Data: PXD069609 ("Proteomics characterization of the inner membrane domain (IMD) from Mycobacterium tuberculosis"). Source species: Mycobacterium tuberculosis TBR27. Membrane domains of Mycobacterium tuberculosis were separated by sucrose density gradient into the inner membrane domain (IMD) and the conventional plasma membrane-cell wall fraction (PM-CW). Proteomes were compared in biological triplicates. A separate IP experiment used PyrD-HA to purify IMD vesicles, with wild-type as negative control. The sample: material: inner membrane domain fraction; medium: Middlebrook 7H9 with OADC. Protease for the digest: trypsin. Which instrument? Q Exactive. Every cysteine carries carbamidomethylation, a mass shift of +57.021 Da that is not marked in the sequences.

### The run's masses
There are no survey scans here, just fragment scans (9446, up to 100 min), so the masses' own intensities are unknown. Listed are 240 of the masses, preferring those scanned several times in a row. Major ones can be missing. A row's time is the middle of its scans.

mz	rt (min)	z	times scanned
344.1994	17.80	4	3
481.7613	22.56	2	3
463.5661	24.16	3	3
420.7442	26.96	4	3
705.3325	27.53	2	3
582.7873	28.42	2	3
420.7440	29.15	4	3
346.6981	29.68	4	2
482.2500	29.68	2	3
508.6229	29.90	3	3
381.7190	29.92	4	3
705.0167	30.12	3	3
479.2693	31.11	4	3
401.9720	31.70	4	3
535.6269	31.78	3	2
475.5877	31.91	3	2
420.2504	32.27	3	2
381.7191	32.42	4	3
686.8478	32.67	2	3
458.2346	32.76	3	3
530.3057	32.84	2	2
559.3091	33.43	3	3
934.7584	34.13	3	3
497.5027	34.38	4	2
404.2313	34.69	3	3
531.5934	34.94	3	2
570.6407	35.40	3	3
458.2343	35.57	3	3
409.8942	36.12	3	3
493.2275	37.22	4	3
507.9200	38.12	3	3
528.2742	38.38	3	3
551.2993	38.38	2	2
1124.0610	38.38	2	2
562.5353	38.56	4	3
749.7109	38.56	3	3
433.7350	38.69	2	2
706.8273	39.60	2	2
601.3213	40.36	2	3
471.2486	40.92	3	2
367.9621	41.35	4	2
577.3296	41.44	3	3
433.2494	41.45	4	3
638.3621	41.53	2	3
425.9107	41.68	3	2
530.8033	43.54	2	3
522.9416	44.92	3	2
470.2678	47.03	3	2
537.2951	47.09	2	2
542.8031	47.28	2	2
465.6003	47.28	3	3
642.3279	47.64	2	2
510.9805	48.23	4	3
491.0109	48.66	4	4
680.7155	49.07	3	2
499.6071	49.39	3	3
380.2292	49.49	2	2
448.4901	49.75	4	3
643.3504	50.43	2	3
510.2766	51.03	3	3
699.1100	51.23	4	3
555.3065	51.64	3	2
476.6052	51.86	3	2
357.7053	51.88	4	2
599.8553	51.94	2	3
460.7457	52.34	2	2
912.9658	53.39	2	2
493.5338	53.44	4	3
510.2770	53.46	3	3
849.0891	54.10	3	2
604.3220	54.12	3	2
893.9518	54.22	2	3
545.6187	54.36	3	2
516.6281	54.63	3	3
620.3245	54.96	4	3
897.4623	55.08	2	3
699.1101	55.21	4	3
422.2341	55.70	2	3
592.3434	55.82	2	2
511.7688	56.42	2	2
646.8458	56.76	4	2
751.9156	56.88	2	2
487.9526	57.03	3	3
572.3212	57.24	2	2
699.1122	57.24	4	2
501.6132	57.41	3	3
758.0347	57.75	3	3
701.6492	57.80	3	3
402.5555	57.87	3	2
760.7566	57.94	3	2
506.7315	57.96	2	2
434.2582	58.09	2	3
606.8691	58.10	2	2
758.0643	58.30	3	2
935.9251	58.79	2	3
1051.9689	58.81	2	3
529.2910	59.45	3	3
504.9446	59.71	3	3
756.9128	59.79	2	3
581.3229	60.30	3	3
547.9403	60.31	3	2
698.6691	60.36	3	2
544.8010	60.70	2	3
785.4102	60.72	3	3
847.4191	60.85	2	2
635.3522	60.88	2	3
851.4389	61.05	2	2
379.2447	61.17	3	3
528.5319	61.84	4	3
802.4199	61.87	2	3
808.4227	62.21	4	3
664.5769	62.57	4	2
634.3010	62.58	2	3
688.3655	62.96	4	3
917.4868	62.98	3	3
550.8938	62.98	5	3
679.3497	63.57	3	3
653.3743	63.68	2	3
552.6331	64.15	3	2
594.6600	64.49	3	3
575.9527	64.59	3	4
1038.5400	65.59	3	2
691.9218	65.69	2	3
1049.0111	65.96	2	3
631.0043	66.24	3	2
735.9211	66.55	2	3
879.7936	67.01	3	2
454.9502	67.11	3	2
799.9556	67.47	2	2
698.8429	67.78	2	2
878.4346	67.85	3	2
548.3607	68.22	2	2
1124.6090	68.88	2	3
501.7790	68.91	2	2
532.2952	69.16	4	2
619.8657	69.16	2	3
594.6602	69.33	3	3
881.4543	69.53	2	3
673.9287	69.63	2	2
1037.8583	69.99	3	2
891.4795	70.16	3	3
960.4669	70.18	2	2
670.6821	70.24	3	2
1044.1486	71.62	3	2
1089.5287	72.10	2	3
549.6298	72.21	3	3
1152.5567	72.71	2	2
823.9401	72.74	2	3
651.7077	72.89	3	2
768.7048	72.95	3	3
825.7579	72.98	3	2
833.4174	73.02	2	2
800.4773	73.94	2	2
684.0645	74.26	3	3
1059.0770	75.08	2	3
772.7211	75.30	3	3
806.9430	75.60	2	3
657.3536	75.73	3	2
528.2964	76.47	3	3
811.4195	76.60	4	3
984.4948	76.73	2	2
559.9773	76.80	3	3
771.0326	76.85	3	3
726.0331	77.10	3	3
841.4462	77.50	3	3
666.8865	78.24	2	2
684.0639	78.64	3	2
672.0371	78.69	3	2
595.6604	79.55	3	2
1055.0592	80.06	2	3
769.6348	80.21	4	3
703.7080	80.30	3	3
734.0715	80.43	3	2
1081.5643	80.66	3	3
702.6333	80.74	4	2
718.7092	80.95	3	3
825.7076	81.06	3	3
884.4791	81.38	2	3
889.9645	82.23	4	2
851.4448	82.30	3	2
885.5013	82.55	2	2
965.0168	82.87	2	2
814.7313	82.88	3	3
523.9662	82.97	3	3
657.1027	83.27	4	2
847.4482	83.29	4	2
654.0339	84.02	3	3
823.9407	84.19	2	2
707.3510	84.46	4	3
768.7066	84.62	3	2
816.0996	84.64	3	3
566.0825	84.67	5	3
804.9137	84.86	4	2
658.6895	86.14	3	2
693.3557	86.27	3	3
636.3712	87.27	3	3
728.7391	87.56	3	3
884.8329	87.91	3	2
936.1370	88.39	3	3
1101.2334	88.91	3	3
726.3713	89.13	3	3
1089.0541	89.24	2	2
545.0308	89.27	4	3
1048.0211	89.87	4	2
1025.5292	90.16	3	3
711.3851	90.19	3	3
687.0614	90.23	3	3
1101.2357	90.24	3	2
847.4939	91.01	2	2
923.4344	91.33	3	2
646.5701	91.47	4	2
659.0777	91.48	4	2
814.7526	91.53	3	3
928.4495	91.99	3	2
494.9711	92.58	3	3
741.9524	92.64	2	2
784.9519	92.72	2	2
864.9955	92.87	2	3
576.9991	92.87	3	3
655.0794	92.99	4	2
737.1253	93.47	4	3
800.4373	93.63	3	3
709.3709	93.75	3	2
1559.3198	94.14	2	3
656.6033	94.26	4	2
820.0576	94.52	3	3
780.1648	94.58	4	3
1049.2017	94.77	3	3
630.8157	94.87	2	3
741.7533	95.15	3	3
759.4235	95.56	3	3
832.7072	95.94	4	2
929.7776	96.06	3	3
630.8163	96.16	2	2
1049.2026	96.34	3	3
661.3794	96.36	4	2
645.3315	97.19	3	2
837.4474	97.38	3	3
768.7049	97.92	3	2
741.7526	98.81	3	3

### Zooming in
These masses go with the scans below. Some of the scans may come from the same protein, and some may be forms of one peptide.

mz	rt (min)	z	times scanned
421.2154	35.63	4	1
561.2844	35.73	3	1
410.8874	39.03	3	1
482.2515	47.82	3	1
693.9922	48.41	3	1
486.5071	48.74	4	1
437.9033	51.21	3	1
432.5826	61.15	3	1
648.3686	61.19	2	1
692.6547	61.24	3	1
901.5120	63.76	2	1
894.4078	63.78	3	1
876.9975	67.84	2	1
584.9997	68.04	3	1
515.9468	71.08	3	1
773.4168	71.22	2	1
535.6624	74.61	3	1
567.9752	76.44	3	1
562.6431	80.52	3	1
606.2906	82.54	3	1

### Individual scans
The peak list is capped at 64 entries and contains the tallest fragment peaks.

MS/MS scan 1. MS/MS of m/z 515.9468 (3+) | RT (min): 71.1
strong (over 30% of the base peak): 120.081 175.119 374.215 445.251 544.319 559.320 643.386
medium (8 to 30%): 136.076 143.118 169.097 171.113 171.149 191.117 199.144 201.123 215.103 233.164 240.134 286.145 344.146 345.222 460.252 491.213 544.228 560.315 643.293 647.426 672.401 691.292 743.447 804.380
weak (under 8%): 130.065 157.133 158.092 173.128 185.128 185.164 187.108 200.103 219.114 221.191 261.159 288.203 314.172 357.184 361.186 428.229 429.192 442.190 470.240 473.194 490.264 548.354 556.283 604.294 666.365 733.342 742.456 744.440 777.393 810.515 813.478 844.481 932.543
Ions assigned: y1 +R at 175.12, y3 +AQ at 374.22, y4 +A at 445.25, y5 +V at 544.32, y6 +V at 643.39, y7 +V at 742.46, b2 +FI at 261.16, b4 +DD at 491.21, b5 +I at 604.29, b6 +E at 733.34, b7 +A at 804.38, y1-NH3 at 158.09, y2-NH3 at 286.15, y3-NH3 at 357.18, y4-NH3 at 428.23, a2 at 233.16, AV-CO internal at 143.12, AV internal at 171.11, VV-CO internal at 171.15, VV internal at 199.14, AQ internal at 200.10, IEA internal at 314.17, IDD internal at 344.15, DIEA internal at 429.19, DDIE internal at 473.19, imm. F at 120.08
Call: FIDDIEAVVVAAQR
Probability correct: 99%

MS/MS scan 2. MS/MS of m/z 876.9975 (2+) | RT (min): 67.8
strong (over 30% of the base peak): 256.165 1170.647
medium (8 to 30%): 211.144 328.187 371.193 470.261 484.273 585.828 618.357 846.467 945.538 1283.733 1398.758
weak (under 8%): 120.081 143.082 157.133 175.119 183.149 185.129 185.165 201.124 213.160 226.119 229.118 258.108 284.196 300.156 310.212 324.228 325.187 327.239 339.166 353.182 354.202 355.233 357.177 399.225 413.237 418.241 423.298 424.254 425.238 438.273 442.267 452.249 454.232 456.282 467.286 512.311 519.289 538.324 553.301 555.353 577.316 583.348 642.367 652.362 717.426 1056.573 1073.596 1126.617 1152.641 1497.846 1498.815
Ions assigned: y1 +R at 175.12, y4 +GSV at 418.24, y5 +T at 519.29, y6 +V at 618.36, y7 +V at 717.43, y8 +E at 846.47, y9 +V at 945.54, y10 +Q at 1073.60, y11 +P at 1170.65, y11^2+ at 585.83, y12 +L at 1283.73, y12^2+ at 642.37, y13 +D at 1398.76, b2 +AA at 143.08, b3 +L at 256.17, b4 +V at 355.23, b5 +D at 470.26, b6 +L at 583.35, y10-NH3 at 1056.57, y11-H2O at 1152.64, y11-NH3^2+ at 577.32, b5-H2O at 452.25, a4 at 327.24, a5 at 442.27, a6 at 555.35, AL-CO internal at 157.13, LP-CO internal at 183.15, AL internal at 185.13, LV-CO internal at 185.17, VT internal at 201.12, LP internal at 211.14, LV internal at 213.16, PQ internal at 226.12, DL internal at 229.12, ALV internal at 284.20, PQV internal at 325.19, LVD internal at 328.19, QVE-H2O internal at 339.17, QVE internal at 357.18, ALVD internal at 399.23, VDLP internal at 425.24, LPQV internal at 438.27, DLPQ internal at 454.23, PQVEV internal at 553.30, PQVEVV internal at 652.36
Call: AALVDLPQVEVVTGSVR
Probability correct: 99%

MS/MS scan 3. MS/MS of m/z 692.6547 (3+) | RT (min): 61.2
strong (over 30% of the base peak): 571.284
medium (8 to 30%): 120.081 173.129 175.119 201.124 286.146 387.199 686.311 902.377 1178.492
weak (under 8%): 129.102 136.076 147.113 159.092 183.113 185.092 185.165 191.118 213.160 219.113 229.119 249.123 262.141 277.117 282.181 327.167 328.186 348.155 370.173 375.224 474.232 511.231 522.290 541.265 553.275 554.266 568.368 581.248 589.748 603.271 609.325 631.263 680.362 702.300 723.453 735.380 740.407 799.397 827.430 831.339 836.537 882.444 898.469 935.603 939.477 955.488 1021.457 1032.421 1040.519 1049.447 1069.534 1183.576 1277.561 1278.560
Ions assigned: y1 +R at 175.12, y3 +PD at 387.20, y4 +S at 474.23, y5 +P at 571.28, y5^2+ at 286.15, y6 +D at 686.31, y7 +I at 799.40, y8 +V at 898.47, b5 at 631.26, b6 +A at 702.30, b7 +E at 831.34, b8 +A at 902.38, b9 +F at 1049.45, b10 +E at 1178.49, b10^2+ at 589.75, b11 +V at 1277.56, y3-NH3 at 370.17, y5-H2O at 553.28, a5 at 603.27, a9 at 1021.46, PS internal at 185.09, VI-CO internal at 185.17, AF-CO internal at 191.12, EV-CO internal at 201.12, VI internal at 213.16, AF internal at 219.11, EV internal at 229.12, FE-CO internal at 249.12, FE internal at 277.12, VID internal at 328.19, EAF internal at 348.16, imm. F at 120.08, imm. Y at 136.08, imm. W at 159.09, b11 isotope at 1278.56
Call: GSYWHAEAFEVIDPSPDR
Probability correct: 99%

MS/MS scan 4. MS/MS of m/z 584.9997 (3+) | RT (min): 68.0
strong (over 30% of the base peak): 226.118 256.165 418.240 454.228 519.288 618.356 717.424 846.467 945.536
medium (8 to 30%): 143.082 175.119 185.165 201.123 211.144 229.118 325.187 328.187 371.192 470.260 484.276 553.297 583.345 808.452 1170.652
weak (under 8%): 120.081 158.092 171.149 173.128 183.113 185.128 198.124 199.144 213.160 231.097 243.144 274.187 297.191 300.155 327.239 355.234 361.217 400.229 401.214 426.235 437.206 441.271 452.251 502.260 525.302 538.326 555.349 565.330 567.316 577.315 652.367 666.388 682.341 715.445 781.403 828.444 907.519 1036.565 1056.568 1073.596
Same neutral mass as scan 2, in a different charge state and at about the same time. Shared peaks include scan 2's y4, y5, y6, y7, y8, y9, y10 and y11.
Ions assigned: y1 +R at 175.12, y2 +V at 274.19, y3 +S at 361.22, y4 +G at 418.24, y5 +T at 519.29, y6 +V at 618.36, y7 +V at 717.42, y8 +E at 846.47, y9 +V at 945.54, y10 +Q at 1073.60, y11 +P at 1170.65, b2 +AA at 143.08, b3 +L at 256.17, b4 +V at 355.23, b5 +D at 470.26, b6 +L at 583.35, b8 +PQ at 808.45, b9 +V at 907.52, b10 +E at 1036.57, y1-NH3 at 158.09, y4-H2O at 400.23, y4-NH3 at 401.21, y5-NH3 at 502.26, y10-NH3 at 1056.57, y11-NH3^2+ at 577.32, b5-H2O at 452.25, b6-H2O at 565.33, a4 at 327.24, a6 at 555.35, VV-CO internal at 171.15, VT-CO internal at 173.13, VT-H2O internal at 183.11, AL internal at 185.13, LV-CO internal at 185.17, PQ-CO internal at 198.12, VV internal at 199.14, VT internal at 201.12, LP internal at 211.14, LV internal at 213.16, PQ internal at 226.12, DL internal at 229.12, PQV internal at 325.19, LVD internal at 328.19, LVDL internal at 441.27, DLPQ internal at 454.23, PQVEV internal at 553.30, PQVEVV internal at 652.37
Call: AALVDLPQVEVVTGSVR
Probability correct: 99%

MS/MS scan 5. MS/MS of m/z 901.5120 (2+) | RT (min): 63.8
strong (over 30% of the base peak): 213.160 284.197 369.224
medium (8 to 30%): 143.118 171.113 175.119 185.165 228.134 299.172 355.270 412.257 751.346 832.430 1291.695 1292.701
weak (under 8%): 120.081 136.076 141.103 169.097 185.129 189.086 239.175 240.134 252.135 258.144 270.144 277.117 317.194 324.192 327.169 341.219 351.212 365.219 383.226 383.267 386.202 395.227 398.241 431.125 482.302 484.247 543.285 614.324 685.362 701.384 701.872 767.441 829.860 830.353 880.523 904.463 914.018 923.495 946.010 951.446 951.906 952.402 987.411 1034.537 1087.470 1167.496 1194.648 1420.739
Ions assigned: y1 +R at 175.12, y3 +PP at 369.22, y4 +D at 484.25, y7 +AVL at 767.44, y8 +L at 880.52, y12 at 1194.65, y13 +P at 1291.70, b2 +VL at 213.16, b3 +A at 284.20, b4 +V at 383.27, y3-H2O at 351.21, y14-H2O^2+ at 701.38, y14-NH3^2+ at 701.87, a2 at 185.17, a4 at 355.27, PA-CO internal at 141.10, AV-CO internal at 143.12, PA internal at 169.10, AV internal at 171.11, LA internal at 185.13, VQ internal at 228.13, AVQ internal at 299.17, LAVQ internal at 412.26, y13 isotope at 1292.70
Call: VLAVQPAGADLAVLDPPR
Probability correct: 99%

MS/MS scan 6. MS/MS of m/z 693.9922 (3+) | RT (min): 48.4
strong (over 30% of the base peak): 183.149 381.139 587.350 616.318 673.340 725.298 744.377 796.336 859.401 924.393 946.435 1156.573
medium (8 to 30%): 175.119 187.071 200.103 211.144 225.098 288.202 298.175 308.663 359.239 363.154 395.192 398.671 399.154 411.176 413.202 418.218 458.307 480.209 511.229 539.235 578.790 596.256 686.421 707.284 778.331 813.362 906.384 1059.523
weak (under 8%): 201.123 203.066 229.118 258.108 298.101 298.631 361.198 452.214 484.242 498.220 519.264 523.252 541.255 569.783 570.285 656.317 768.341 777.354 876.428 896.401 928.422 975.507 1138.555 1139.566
Ions assigned: y1 +R at 175.12, y2 +W at 361.20, y3 +G at 418.22, y4 +T at 519.26, y5 +P at 616.32, y5^2+ at 308.66, y6 +G at 673.34, y7 +A at 744.38, y8 +D at 859.40, y9 +S at 946.44, y10 +L at 1059.52, y11 +P at 1156.57, y11^2+ at 578.79, b2 +HS at 225.10, b3 +W at 411.18, b4 +Q at 539.24, b5 +G at 596.26, b5^2+ at 298.63, b6 +E at 725.30, b6^2+ at 363.15, b7 +A at 796.34, b7^2+ at 398.67, b8 +Q at 924.39, b9^2+ +P at 511.23, y6-NH3 at 656.32, y11-H2O at 1138.56, y11-H2O^2+ at 569.78, b6-H2O at 707.28, b7-H2O at 778.33, b8-H2O at 906.38, a7 at 768.34, a8 at 896.40, PL-CO internal at 183.15, GE internal at 187.07, AQ internal at 200.10, LS internal at 201.12, SD internal at 203.07, PL internal at 211.14, GEA internal at 258.11, PLS internal at 298.18, PLSD internal at 413.20, PLSDA internal at 484.24, PLSDAG internal at 541.26, y11-H2O^2+ isotope at 570.29, y11-H2O isotope at 1139.57
Call: HSWQGEAQPLSDAGPTGWR
Probability correct: 99%

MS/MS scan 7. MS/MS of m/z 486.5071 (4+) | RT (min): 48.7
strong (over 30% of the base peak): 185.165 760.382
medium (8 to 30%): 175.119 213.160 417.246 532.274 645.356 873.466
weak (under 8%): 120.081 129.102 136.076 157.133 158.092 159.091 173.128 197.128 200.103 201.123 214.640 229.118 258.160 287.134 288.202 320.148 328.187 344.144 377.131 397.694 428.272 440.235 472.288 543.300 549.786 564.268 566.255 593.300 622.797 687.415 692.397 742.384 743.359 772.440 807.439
Ions assigned: y1 +R at 175.12, b5 at 440.24, y1-NH3 at 158.09, y6-NH3^2+ at 328.19, y13-H2O^2+ at 743.36
Call: SPIAALVTEM[Oxidation]LEEITGPR
Probability correct: 60%
Runners-up: PVLM[Oxidation]PELGESVTEGTVIR (5%)
Probably co-isolated: VIDIDLER (2+, m/z 486.77): b2 at 213.16, y3 at 417.25, y4 at 532.27, y5 at 645.36, y6 at 760.38, y7 at 873.47

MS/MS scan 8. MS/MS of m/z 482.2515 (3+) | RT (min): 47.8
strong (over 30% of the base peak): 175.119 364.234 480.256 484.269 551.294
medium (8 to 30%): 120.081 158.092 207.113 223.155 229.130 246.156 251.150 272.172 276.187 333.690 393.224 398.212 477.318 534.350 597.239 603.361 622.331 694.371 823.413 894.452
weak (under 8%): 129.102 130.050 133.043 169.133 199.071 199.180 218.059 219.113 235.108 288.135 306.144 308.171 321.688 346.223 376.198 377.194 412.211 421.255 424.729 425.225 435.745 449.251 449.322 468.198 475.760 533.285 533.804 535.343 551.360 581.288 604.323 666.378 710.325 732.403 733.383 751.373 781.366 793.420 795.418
Ions assigned: y1 +R at 175.12, y2 +A at 246.16, y3 +F at 393.22, y4 +S at 480.26, y5 +A at 551.29, y6 +A at 622.33, y7 +E at 751.37, b3 +LIH at 364.23, b4 +I at 477.32, b6 +GC at 694.37, b7 +E at 823.41, b7^2+ at 412.21, b8 +A at 894.45, y1-NH3 at 158.09, y2-NH3 at 229.13, y5-H2O at 533.29, y6-H2O at 604.32, b3-H2O at 346.22, a2 at 199.18, a4 at 449.32, a6 at 666.38, a7 at 795.42, SF-CO internal at 207.11, GC internal at 218.06, FA internal at 219.11, IH-CO internal at 223.16, SF internal at 235.11, IH internal at 251.15, ASF-H2O internal at 288.14, ASF internal at 306.14, HIG internal at 308.17, IHIG internal at 421.26, HIGC internal at 468.20, imm. F at 120.08, imm. C(cam) at 133.04
Call: LIHIGCEAASFAR
Probability correct: 99%

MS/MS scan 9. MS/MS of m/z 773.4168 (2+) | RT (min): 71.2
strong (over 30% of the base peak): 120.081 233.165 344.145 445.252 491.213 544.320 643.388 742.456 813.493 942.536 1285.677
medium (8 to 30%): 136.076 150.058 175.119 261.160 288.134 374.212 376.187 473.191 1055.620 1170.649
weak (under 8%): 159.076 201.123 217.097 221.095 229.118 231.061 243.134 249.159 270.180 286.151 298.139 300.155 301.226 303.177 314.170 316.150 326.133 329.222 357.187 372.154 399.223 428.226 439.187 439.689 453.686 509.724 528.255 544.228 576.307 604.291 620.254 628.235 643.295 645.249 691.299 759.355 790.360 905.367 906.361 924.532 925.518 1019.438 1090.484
Same neutral mass as scan 1, in a different charge state and at about the same time. Recurring here: scan 1's b4, b5, y1, y3, y4, y5, y6 and y7.
Ions assigned: y1 +R at 175.12, y2 +Q at 303.18, y3 +A at 374.21, y4 +A at 445.25, y5 +V at 544.32, y6 +V at 643.39, y7 +V at 742.46, y8 +A at 813.49, y9 +E at 942.54, y10 +I at 1055.62, y11 +D at 1170.65, y12 +D at 1285.68, b2 +FI at 261.16, b3 +D at 376.19, b4 +D at 491.21, b5 +I at 604.29, y2-NH3 at 286.15, y3-NH3 at 357.19, y4-NH3 at 428.23, y9-H2O at 924.53, a2 at 233.17, a5 at 576.31, ID-CO internal at 201.12, ID internal at 229.12, DD internal at 231.06, IE internal at 243.13, AVV internal at 270.18, EAV internal at 300.16, IEA internal at 314.17, IDD internal at 344.15, EAVV internal at 399.22, DDIE internal at 473.19, imm. F at 120.08
Call: FIDDIEAVVVAAQR
Probability correct: 99%

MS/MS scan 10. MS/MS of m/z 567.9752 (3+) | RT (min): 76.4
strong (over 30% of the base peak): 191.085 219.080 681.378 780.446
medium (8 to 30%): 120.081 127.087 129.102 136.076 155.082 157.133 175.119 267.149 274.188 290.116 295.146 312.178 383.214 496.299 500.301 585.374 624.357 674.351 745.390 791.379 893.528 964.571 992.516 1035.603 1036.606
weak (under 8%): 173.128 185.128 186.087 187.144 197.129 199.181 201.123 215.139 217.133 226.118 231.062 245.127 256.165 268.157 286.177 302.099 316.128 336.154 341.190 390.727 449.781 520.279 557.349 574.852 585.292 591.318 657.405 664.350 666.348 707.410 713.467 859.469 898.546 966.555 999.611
Ions assigned: y1 +R at 175.12, y2 +H at 312.18, y3 +A at 383.21, y4 +L at 496.30, y5 +Q at 624.36, y6 +G at 681.38, y6^2+ at 341.19, y7 +V at 780.45, y7^2+ at 390.73, y8 +L at 893.53, y9 +A at 964.57, y10 +A at 1035.60, y11^2+ +L at 574.85, b2 +M[Oxidation]A at 219.08, b3 +A at 290.12, y6-NH3 at 664.35, b2-CH4SO at 155.08, b3-CH4SO at 226.12, b7-CH4SO at 674.35, b8-CH4SO at 745.39, b8-H2O at 791.38, a2 at 191.09, LA-CO internal at 157.13, LA internal at 185.13, GQ internal at 186.09, TL-CO internal at 187.14, TL-H2O internal at 197.13, TL internal at 215.14, LAA internal at 256.17, TLA internal at 286.18, AYT internal at 336.15, imm. Y at 136.08, y10 isotope at 1036.61
Call: M[Oxidation]AAYTLAALVGQLAHR
Probability correct: 99%

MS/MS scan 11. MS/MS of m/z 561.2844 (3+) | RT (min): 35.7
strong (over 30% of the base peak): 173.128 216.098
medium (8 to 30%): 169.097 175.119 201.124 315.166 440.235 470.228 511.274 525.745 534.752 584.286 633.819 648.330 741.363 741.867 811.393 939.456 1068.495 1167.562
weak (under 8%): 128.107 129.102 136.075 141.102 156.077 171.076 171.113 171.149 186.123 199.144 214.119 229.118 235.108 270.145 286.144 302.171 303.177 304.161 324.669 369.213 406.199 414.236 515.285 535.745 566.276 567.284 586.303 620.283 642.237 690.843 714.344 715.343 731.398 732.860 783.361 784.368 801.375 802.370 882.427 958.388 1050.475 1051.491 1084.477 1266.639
Ions assigned: y1 +R at 175.12, y2 +Q at 303.18, y3 +H at 440.24, y4 +A at 511.27, y5 +H at 648.33, y5^2+ at 324.67, y6 +Y at 811.39, y6^2+ at 406.20, y7 +A at 882.43, y8 +G at 939.46, y8^2+ at 470.23, y9 +E at 1068.50, y9^2+ at 534.75, y10 +V at 1167.56, y10^2+ at 584.29, y11 +V at 1266.64, y11^2+ at 633.82, y12^2+ +N at 690.84, y13^2+ +T at 741.36, b2 +TV at 201.12, b3 +T at 302.17, b5 +NV at 515.29, y9-H2O at 1050.48, y9-H2O^2+ at 525.75, y13-NH3^2+ at 732.86, a2 at 173.13, VV-CO internal at 171.15, NV-CO internal at 186.12, VV internal at 199.14, NV internal at 214.12, TN internal at 216.10, VE internal at 229.12, AY internal at 235.11, VEG internal at 286.14, VTN internal at 315.17, VTNV internal at 414.24, imm. Y at 136.08, y13^2+ isotope at 741.87, y9-H2O isotope at 1051.49
Call: TVTNVVEGAYHAHQR
Probability correct: 99%

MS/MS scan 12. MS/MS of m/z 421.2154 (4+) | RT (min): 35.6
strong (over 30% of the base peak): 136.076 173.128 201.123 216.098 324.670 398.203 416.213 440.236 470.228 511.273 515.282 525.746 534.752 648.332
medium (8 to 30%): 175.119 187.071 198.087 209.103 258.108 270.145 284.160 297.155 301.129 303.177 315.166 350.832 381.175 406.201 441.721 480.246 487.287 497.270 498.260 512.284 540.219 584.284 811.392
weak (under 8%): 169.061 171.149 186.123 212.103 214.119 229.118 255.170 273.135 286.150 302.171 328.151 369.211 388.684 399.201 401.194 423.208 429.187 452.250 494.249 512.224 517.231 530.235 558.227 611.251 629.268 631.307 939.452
Same neutral mass as scan 11, in a different charge state and at about the same time. The peaks in common include scan 11's y5, y5^2+, y6, y6^2+, y8, y8^2+, y9^2+ and y10^2+.
Ions assigned: y1 +R at 175.12, y2 +Q at 303.18, y3 +H at 440.24, y4 +A at 511.27, y5 +H at 648.33, y5^2+ at 324.67, y6 +Y at 811.39, y6^2+ at 406.20, y7^2+ +A at 441.72, y8 +G at 939.45, y8^2+ at 470.23, y9^2+ +E at 534.75, y10^2+ +V at 584.28, b2 +TV at 201.12, b3 +T at 302.17, b4 +N at 416.21, b5 +V at 515.28, y2-NH3 at 286.15, y3-NH3 at 423.21, y4-NH3 at 494.25, y5-NH3 at 631.31, y9-H2O^2+ at 525.75, b3-H2O at 284.16, b4-H2O at 398.20, b5-H2O at 497.27, b5-NH3 at 498.26, a2 at 173.13, a5 at 487.29, EG-H2O internal at 169.06, NV-CO internal at 186.12, EG internal at 187.07, TN-H2O internal at 198.09, HA internal at 209.10, NV internal at 214.12, TN internal at 216.10, VE internal at 229.12, EGA internal at 258.11, YH-CO internal at 273.14, VTN-H2O internal at 297.16, YH internal at 301.13, VTN internal at 315.17, GAYH internal at 429.19, imm. Y at 136.08, b4-H2O isotope at 399.20, y4 isotope at 512.28
Call: TVTNVVEGAYHAHQR
Probability correct: 99%

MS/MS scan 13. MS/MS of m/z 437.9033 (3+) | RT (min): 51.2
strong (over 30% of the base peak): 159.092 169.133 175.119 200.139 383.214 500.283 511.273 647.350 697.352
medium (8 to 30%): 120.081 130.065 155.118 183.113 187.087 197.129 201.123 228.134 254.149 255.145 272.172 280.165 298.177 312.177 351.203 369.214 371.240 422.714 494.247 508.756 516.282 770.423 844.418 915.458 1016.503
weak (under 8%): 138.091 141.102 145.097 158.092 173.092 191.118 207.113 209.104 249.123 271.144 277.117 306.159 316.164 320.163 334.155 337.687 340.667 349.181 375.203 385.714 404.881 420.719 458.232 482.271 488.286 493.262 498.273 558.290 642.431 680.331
Ions assigned: y1 +R at 175.12, y2 +H at 312.18, y3 +A at 383.21, y4 +Q at 511.27, y5 +W at 697.35, y5^2+ at 349.18, y6 +F at 844.42, y6^2+ at 422.71, y7 +A at 915.46, y7^2+ at 458.23, y8 +T at 1016.50, y8^2+ at 508.76, y9^2+ +V at 558.29, y10^3+ +P at 404.88, b2 +VP at 197.13, y1-NH3 at 158.09, y4-H2O at 493.26, y4-NH3 at 494.25, y5-NH3 at 680.33, y5-NH3^2+ at 340.67, a2 at 169.13, TA-CO internal at 145.10, TA internal at 173.09, VT-H2O internal at 183.11, VT internal at 201.12, AH internal at 209.10, PVT-H2O internal at 280.17, PVT internal at 298.18, FW-CO internal at 306.16, TAF internal at 320.16, FW internal at 334.16, PVTA internal at 369.21, PVTAF internal at 516.28, imm. F at 120.08, imm. W at 159.09
Call: VPVTAFWQAHR
Probability correct: 99%

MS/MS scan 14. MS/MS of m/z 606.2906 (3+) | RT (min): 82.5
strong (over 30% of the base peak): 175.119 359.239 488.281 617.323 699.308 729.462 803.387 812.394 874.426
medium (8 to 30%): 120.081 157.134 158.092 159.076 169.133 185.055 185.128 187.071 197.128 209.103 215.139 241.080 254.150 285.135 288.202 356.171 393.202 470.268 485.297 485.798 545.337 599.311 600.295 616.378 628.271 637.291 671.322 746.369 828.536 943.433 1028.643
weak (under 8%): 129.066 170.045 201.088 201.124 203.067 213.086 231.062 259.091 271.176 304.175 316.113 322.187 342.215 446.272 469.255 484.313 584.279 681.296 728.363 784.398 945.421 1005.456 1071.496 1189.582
Ions assigned: y1 +R at 175.12, y2 +L at 288.20, y3 +A at 359.24, y4 +E at 488.28, y5 +E at 617.32, y6 +E at 746.37, y7 +G at 803.39, y8 +A at 874.43, y9 +M at 1005.46, y11 +AL at 1189.58, b2 +DD at 231.06, b5 +LFH at 628.27, b6 +A at 699.31, b7 +L at 812.39, b8 +M at 943.43, b10 +AG at 1071.50, y1-NH3 at 158.09, y2-NH3 at 271.18, y3-NH3 at 342.22, y4-H2O at 470.27, y5-H2O at 599.31, b6-H2O at 681.30, a2 at 203.07, a6 at 671.32, a7 at 784.40, AG internal at 129.07, GE-CO internal at 159.08, GE internal at 187.07, EA internal at 201.09, HA internal at 209.10, EE-H2O internal at 241.08, EE internal at 259.09, FH internal at 285.14, GEE internal at 316.11, HAL internal at 322.19, FHA internal at 356.17, LFHA internal at 469.26, imm. F at 120.08
Call: DDLFHALMAGEEEALR
Probability correct: 99%
Probably co-isolated: LASLVIAVLTGR (2+, m/z 606.89): b2 at 185.13, y4 at 446.27, b5 at 484.31, y5 at 545.34, y6 at 616.38, y7 at 729.46, y8 at 828.54, y10 at 1028.64

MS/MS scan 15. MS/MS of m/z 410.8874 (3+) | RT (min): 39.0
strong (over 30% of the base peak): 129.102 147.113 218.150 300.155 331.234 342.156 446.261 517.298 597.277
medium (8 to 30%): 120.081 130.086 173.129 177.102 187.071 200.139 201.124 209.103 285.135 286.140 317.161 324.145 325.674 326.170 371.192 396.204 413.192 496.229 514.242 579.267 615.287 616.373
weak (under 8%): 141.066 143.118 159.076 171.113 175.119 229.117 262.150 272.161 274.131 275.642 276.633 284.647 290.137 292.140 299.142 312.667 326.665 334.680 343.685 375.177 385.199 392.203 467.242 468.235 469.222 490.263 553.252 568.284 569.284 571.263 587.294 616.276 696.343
Ions assigned: y1 +K at 147.11, y2 +A at 218.15, y3 +I at 331.23, y4 +D at 446.26, y5 +A at 517.30, b3 +GFH at 342.16, b4 +A at 413.19, b5 +T at 514.24, b6 +T at 615.29, y1-H2O at 129.10, y1-NH3 at 130.09, y2-H2O at 200.14, y2-NH3 at 201.12, b3-H2O at 324.15, b5-H2O at 496.23, b6-H2O at 597.28, b6-H2O^2+ at 299.14, b7-H2O at 696.34, a2 at 177.10, a4 at 385.20, a6 at 587.29, VA-CO internal at 143.12, AD-CO internal at 159.08, VA internal at 171.11, AD internal at 187.07, HA internal at 209.10, DI internal at 229.12, TVA internal at 272.16, FH internal at 285.14, VAD internal at 286.14, ADI internal at 300.16, ADIA internal at 371.19, imm. F at 120.08
Call: GFHATTVADIAK
Probability correct: 99%

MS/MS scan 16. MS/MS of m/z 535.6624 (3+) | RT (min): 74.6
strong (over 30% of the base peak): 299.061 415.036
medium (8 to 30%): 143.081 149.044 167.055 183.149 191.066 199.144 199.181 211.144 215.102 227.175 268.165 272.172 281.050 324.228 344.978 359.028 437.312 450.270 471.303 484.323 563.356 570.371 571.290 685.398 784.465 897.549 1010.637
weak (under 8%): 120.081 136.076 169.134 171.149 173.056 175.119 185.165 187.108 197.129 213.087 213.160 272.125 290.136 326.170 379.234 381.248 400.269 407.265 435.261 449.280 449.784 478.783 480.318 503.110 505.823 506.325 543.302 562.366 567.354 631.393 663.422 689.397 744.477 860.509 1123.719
Ions assigned: y1 +R at 175.12, y2 +P at 272.17, y3 +K at 400.27, y4 +A at 471.30, y5 +V at 570.37, y6 +D at 685.40, y7 +V at 784.47, y8 +I at 897.55, y8^2+ at 449.28, y9 +L at 1010.64, y9^2+ at 505.82, y10 +L at 1123.72, y10^2+ at 562.37, b2 +AA at 143.08, b3 +E at 272.13, PLL internal at 324.23, PLLL internal at 437.31, y8^2+ isotope at 449.78, y9^2+ isotope at 506.33
Call: AAEPLLLIVDVAKPR
Probability correct: 90%

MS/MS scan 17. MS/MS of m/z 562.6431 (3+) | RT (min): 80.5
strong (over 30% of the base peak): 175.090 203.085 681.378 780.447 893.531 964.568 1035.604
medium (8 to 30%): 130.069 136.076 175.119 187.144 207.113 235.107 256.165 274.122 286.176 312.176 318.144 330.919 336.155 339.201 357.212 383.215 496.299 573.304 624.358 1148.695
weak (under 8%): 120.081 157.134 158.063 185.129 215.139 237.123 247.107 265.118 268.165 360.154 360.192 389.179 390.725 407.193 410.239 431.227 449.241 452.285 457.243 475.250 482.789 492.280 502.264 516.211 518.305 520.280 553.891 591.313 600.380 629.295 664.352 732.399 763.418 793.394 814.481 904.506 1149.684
Against scan 10, this peptide measures about 16.00 Da lighter. Recurring here: that scan's y4, y5, y6, y7, y7^2+, y8, y9 and y10. Moved by the same mass: that scan's b2 to 203.09, b3 to 274.12.
Ions assigned: y1 +R at 175.12, y2 +H at 312.18, y3 +A at 383.22, y4 +L at 496.30, y5 +Q at 624.36, y6 +G at 681.38, y7 +V at 780.45, y7^2+ at 390.73, y8 +L at 893.53, y9 +A at 964.57, y9^2+ at 482.79, y10 +A at 1035.60, y10^2+ at 518.31, y11 +L at 1148.70, b2 +MA at 203.09, b3 +A at 274.12, b8 at 793.39, y6-NH3 at 664.35, y7-NH3 at 763.42, a2 at 175.09, LA-CO internal at 157.13, LA internal at 185.13, TL-CO internal at 187.14, AY-CO internal at 207.11, TL internal at 215.14, AY internal at 235.11, YT-CO internal at 237.12, YT-H2O internal at 247.11, LAA internal at 256.17, YT internal at 265.12, TLA-H2O internal at 268.17, TLA internal at 286.18, AYT-H2O internal at 318.14, AYT internal at 336.16, TLAA internal at 357.21, AAYT internal at 407.19, AYTL internal at 449.24, imm. Y at 136.08, y11 isotope at 1149.68
Call: MAAYTLAALVGQLAHR
Probability correct: 99%

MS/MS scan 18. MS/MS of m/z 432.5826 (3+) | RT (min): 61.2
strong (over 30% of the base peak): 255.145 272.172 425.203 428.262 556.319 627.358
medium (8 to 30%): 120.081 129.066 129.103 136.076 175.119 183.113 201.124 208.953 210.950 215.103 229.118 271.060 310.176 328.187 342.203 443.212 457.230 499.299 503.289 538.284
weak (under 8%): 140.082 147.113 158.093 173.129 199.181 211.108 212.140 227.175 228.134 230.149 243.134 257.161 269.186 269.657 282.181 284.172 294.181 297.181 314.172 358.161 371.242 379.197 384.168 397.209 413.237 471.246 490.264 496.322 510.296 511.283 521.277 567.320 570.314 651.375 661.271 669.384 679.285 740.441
Ions assigned: y1 +R at 175.12, y2 +P at 272.17, y3 +V at 371.24, y4 +G at 428.26, y5 +A at 499.30, y7 +AG at 627.36, b2 +EV at 229.12, b3 +V at 328.19, b4 +D at 443.21, b6 +LL at 669.38, y1-NH3 at 158.09, y2-NH3 at 255.15, b2-H2O at 211.11, b3-H2O at 310.18, b4-H2O at 425.20, b5-H2O at 538.28, b6-H2O at 651.38, a2 at 201.12, AG internal at 129.07, LL-CO internal at 199.18, VD internal at 215.10, LL internal at 227.18, AGV internal at 228.13, VVD internal at 314.17, DLL internal at 342.20, DLLA internal at 413.24
Call: EVVDLLAGAGVPR
Probability correct: 99%

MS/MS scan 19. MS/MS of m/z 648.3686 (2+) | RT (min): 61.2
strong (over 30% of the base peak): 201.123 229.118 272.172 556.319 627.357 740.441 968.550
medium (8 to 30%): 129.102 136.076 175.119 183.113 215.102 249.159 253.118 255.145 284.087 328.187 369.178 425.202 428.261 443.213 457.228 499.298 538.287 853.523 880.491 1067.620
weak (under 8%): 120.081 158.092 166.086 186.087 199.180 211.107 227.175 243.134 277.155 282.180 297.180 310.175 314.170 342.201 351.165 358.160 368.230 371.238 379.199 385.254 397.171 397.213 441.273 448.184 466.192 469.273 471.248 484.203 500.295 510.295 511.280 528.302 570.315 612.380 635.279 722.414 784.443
Same neutral mass as scan 18, in a different charge state and at about the same time. Recurring here: that scan's b3, b4, y1, y2, y3, y4, y5 and y7.
Ions assigned: y1 +R at 175.12, y2 +P at 272.17, y3 +V at 371.24, y4 +G at 428.26, y5 +A at 499.30, y7 +AG at 627.36, y9 +LL at 853.52, y10 +D at 968.55, y11 +V at 1067.62, b2 +EV at 229.12, b3 +V at 328.19, b4 +D at 443.21, y1-NH3 at 158.09, y2-NH3 at 255.15, b2-H2O at 211.11, b3-H2O at 310.18, b4-H2O at 425.20, b5-H2O at 538.29, b7-H2O at 722.41, a2 at 201.12, GAG internal at 186.09, LL-CO internal at 199.18, VD internal at 215.10, LL internal at 227.18, VVD internal at 314.17, DLL internal at 342.20, VDLL internal at 441.27, y5 isotope at 500.30
Call: EVVDLLAGAGVPR
Probability correct: 99%

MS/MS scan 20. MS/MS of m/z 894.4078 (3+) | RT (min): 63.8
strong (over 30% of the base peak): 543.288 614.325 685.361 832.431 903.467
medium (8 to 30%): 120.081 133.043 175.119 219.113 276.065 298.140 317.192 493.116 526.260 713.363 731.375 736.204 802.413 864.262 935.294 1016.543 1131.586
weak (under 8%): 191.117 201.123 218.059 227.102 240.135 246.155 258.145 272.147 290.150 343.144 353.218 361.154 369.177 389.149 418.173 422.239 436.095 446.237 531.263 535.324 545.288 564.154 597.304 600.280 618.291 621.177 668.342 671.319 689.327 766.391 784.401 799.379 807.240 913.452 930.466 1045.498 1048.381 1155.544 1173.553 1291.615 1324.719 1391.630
Ions assigned: y1 +R at 175.12, y2 +A at 246.16, y3 +A at 317.19, y4 +E at 446.24, y5 +P at 543.29, y5^2+ at 272.15, y6 +A at 614.33, y7 +A at 685.36, y8 +F at 832.43, y9 +A at 903.47, y10 +L at 1016.54, y11 +D at 1131.59, y12 +C at 1291.62, b3 +IGS at 258.15, b5 +LC at 531.26, b6 +S at 618.29, b7 +I at 731.38, b8 +A at 802.41, b10 +GA at 930.47, b11 +D at 1045.50, b13 +GA at 1173.55, y5-NH3 at 526.26, y6-NH3 at 597.30, y7-NH3 at 668.34, b3-H2O at 240.14, b4-H2O at 353.22, b6-H2O at 600.28, b7-H2O at 713.36, b8-H2O at 784.40, b13-H2O at 1155.54, AF-CO internal at 191.12, SL internal at 201.12, GC internal at 218.06, AF internal at 219.11, PE internal at 227.10, CD internal at 276.07, AFA internal at 290.15, APE internal at 298.14, SLC-H2O internal at 343.14, SLC internal at 361.15, AAPE internal at 369.18, CDL internal at 389.15, GSLC internal at 418.17, CCD internal at 436.10, GCCD internal at 493.12, imm. F at 120.08, imm. C(cam) at 133.04
Call: IGSLCSIAGADGAGCCDLAFAAPEAAR
Probability correct: 99%

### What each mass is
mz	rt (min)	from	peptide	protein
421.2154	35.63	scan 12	TVTNVVEGAYHAHQR	Class I SAM-dependent RNA methyltransferase (A0A045GU30)
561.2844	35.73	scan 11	TVTNVVEGAYHAHQR	Class I SAM-dependent RNA methyltransferase (A0A045GU30)
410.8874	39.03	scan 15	GFHATTVADIAK	yfiR
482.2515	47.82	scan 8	LIHIGCEAASFAR	Class I SAM-dependent RNA methyltransferase (A0A045GU30)
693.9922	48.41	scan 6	HSWQGEAQPLSDAGPTGWR	Class I SAM-dependent RNA methyltransferase (A0A045GU30)
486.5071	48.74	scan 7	SPIAALVTEM[Oxidation]LEEITGPR (uncertain)	phoH2, if the peptide is right
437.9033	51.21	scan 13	VPVTAFWQAHR	Class I SAM-dependent RNA methyltransferase (A0A045GU30)
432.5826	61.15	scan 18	EVVDLLAGAGVPR	Class I SAM-dependent RNA methyltransferase (A0A045GU30)
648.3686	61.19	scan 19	EVVDLLAGAGVPR	Class I SAM-dependent RNA methyltransferase (A0A045GU30)
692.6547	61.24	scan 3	GSYWHAEAFEVIDPSPDR	Class I SAM-dependent RNA methyltransferase (A0A045GU30)
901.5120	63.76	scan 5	VLAVQPAGADLAVLDPPR	Class I SAM-dependent RNA methyltransferase (A0A045GU30)
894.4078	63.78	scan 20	IGSLCSIAGADGAGCCDLAFAAPEAAR	Class I SAM-dependent RNA methyltransferase (A0A045GU30)
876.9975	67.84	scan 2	AALVDLPQVEVVTGSVR	Class I SAM-dependent RNA methyltransferase (A0A045GU30)
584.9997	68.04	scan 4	AALVDLPQVEVVTGSVR	Class I SAM-dependent RNA methyltransferase (A0A045GU30)
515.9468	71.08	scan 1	FIDDIEAVVVAAQR	yfiR
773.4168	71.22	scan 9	FIDDIEAVVVAAQR	yfiR
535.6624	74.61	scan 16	AAEPLLLIVDVAKPR	-
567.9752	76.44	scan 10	M[Oxidation]AAYTLAALVGQLAHR	yfiR
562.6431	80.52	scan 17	MAAYTLAALVGQLAHR	yfiR
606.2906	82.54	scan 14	DDLFHALMAGEEEALR	yfiR

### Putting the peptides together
- Scans 1, 9, 10, 14, 15 and 17: 4 peptides of Transcriptional regulator (yfiR, A0A045HKI4). These scans cover residues 36-47, 64-79, 144-157 and 168-183 of its 225 residues.
- Scans 2, 3, 4, 5, 6, 8, 11, 12, 13, 18, 19 and 20: 9 peptides of Class I SAM-dependent RNA methyltransferase (A4S10_02816, A0A045GU30). These scans cover residues 53-97, 114-132, 209-223, 231-241, 302-318, 320-337 and 343-368 of its 405 residues.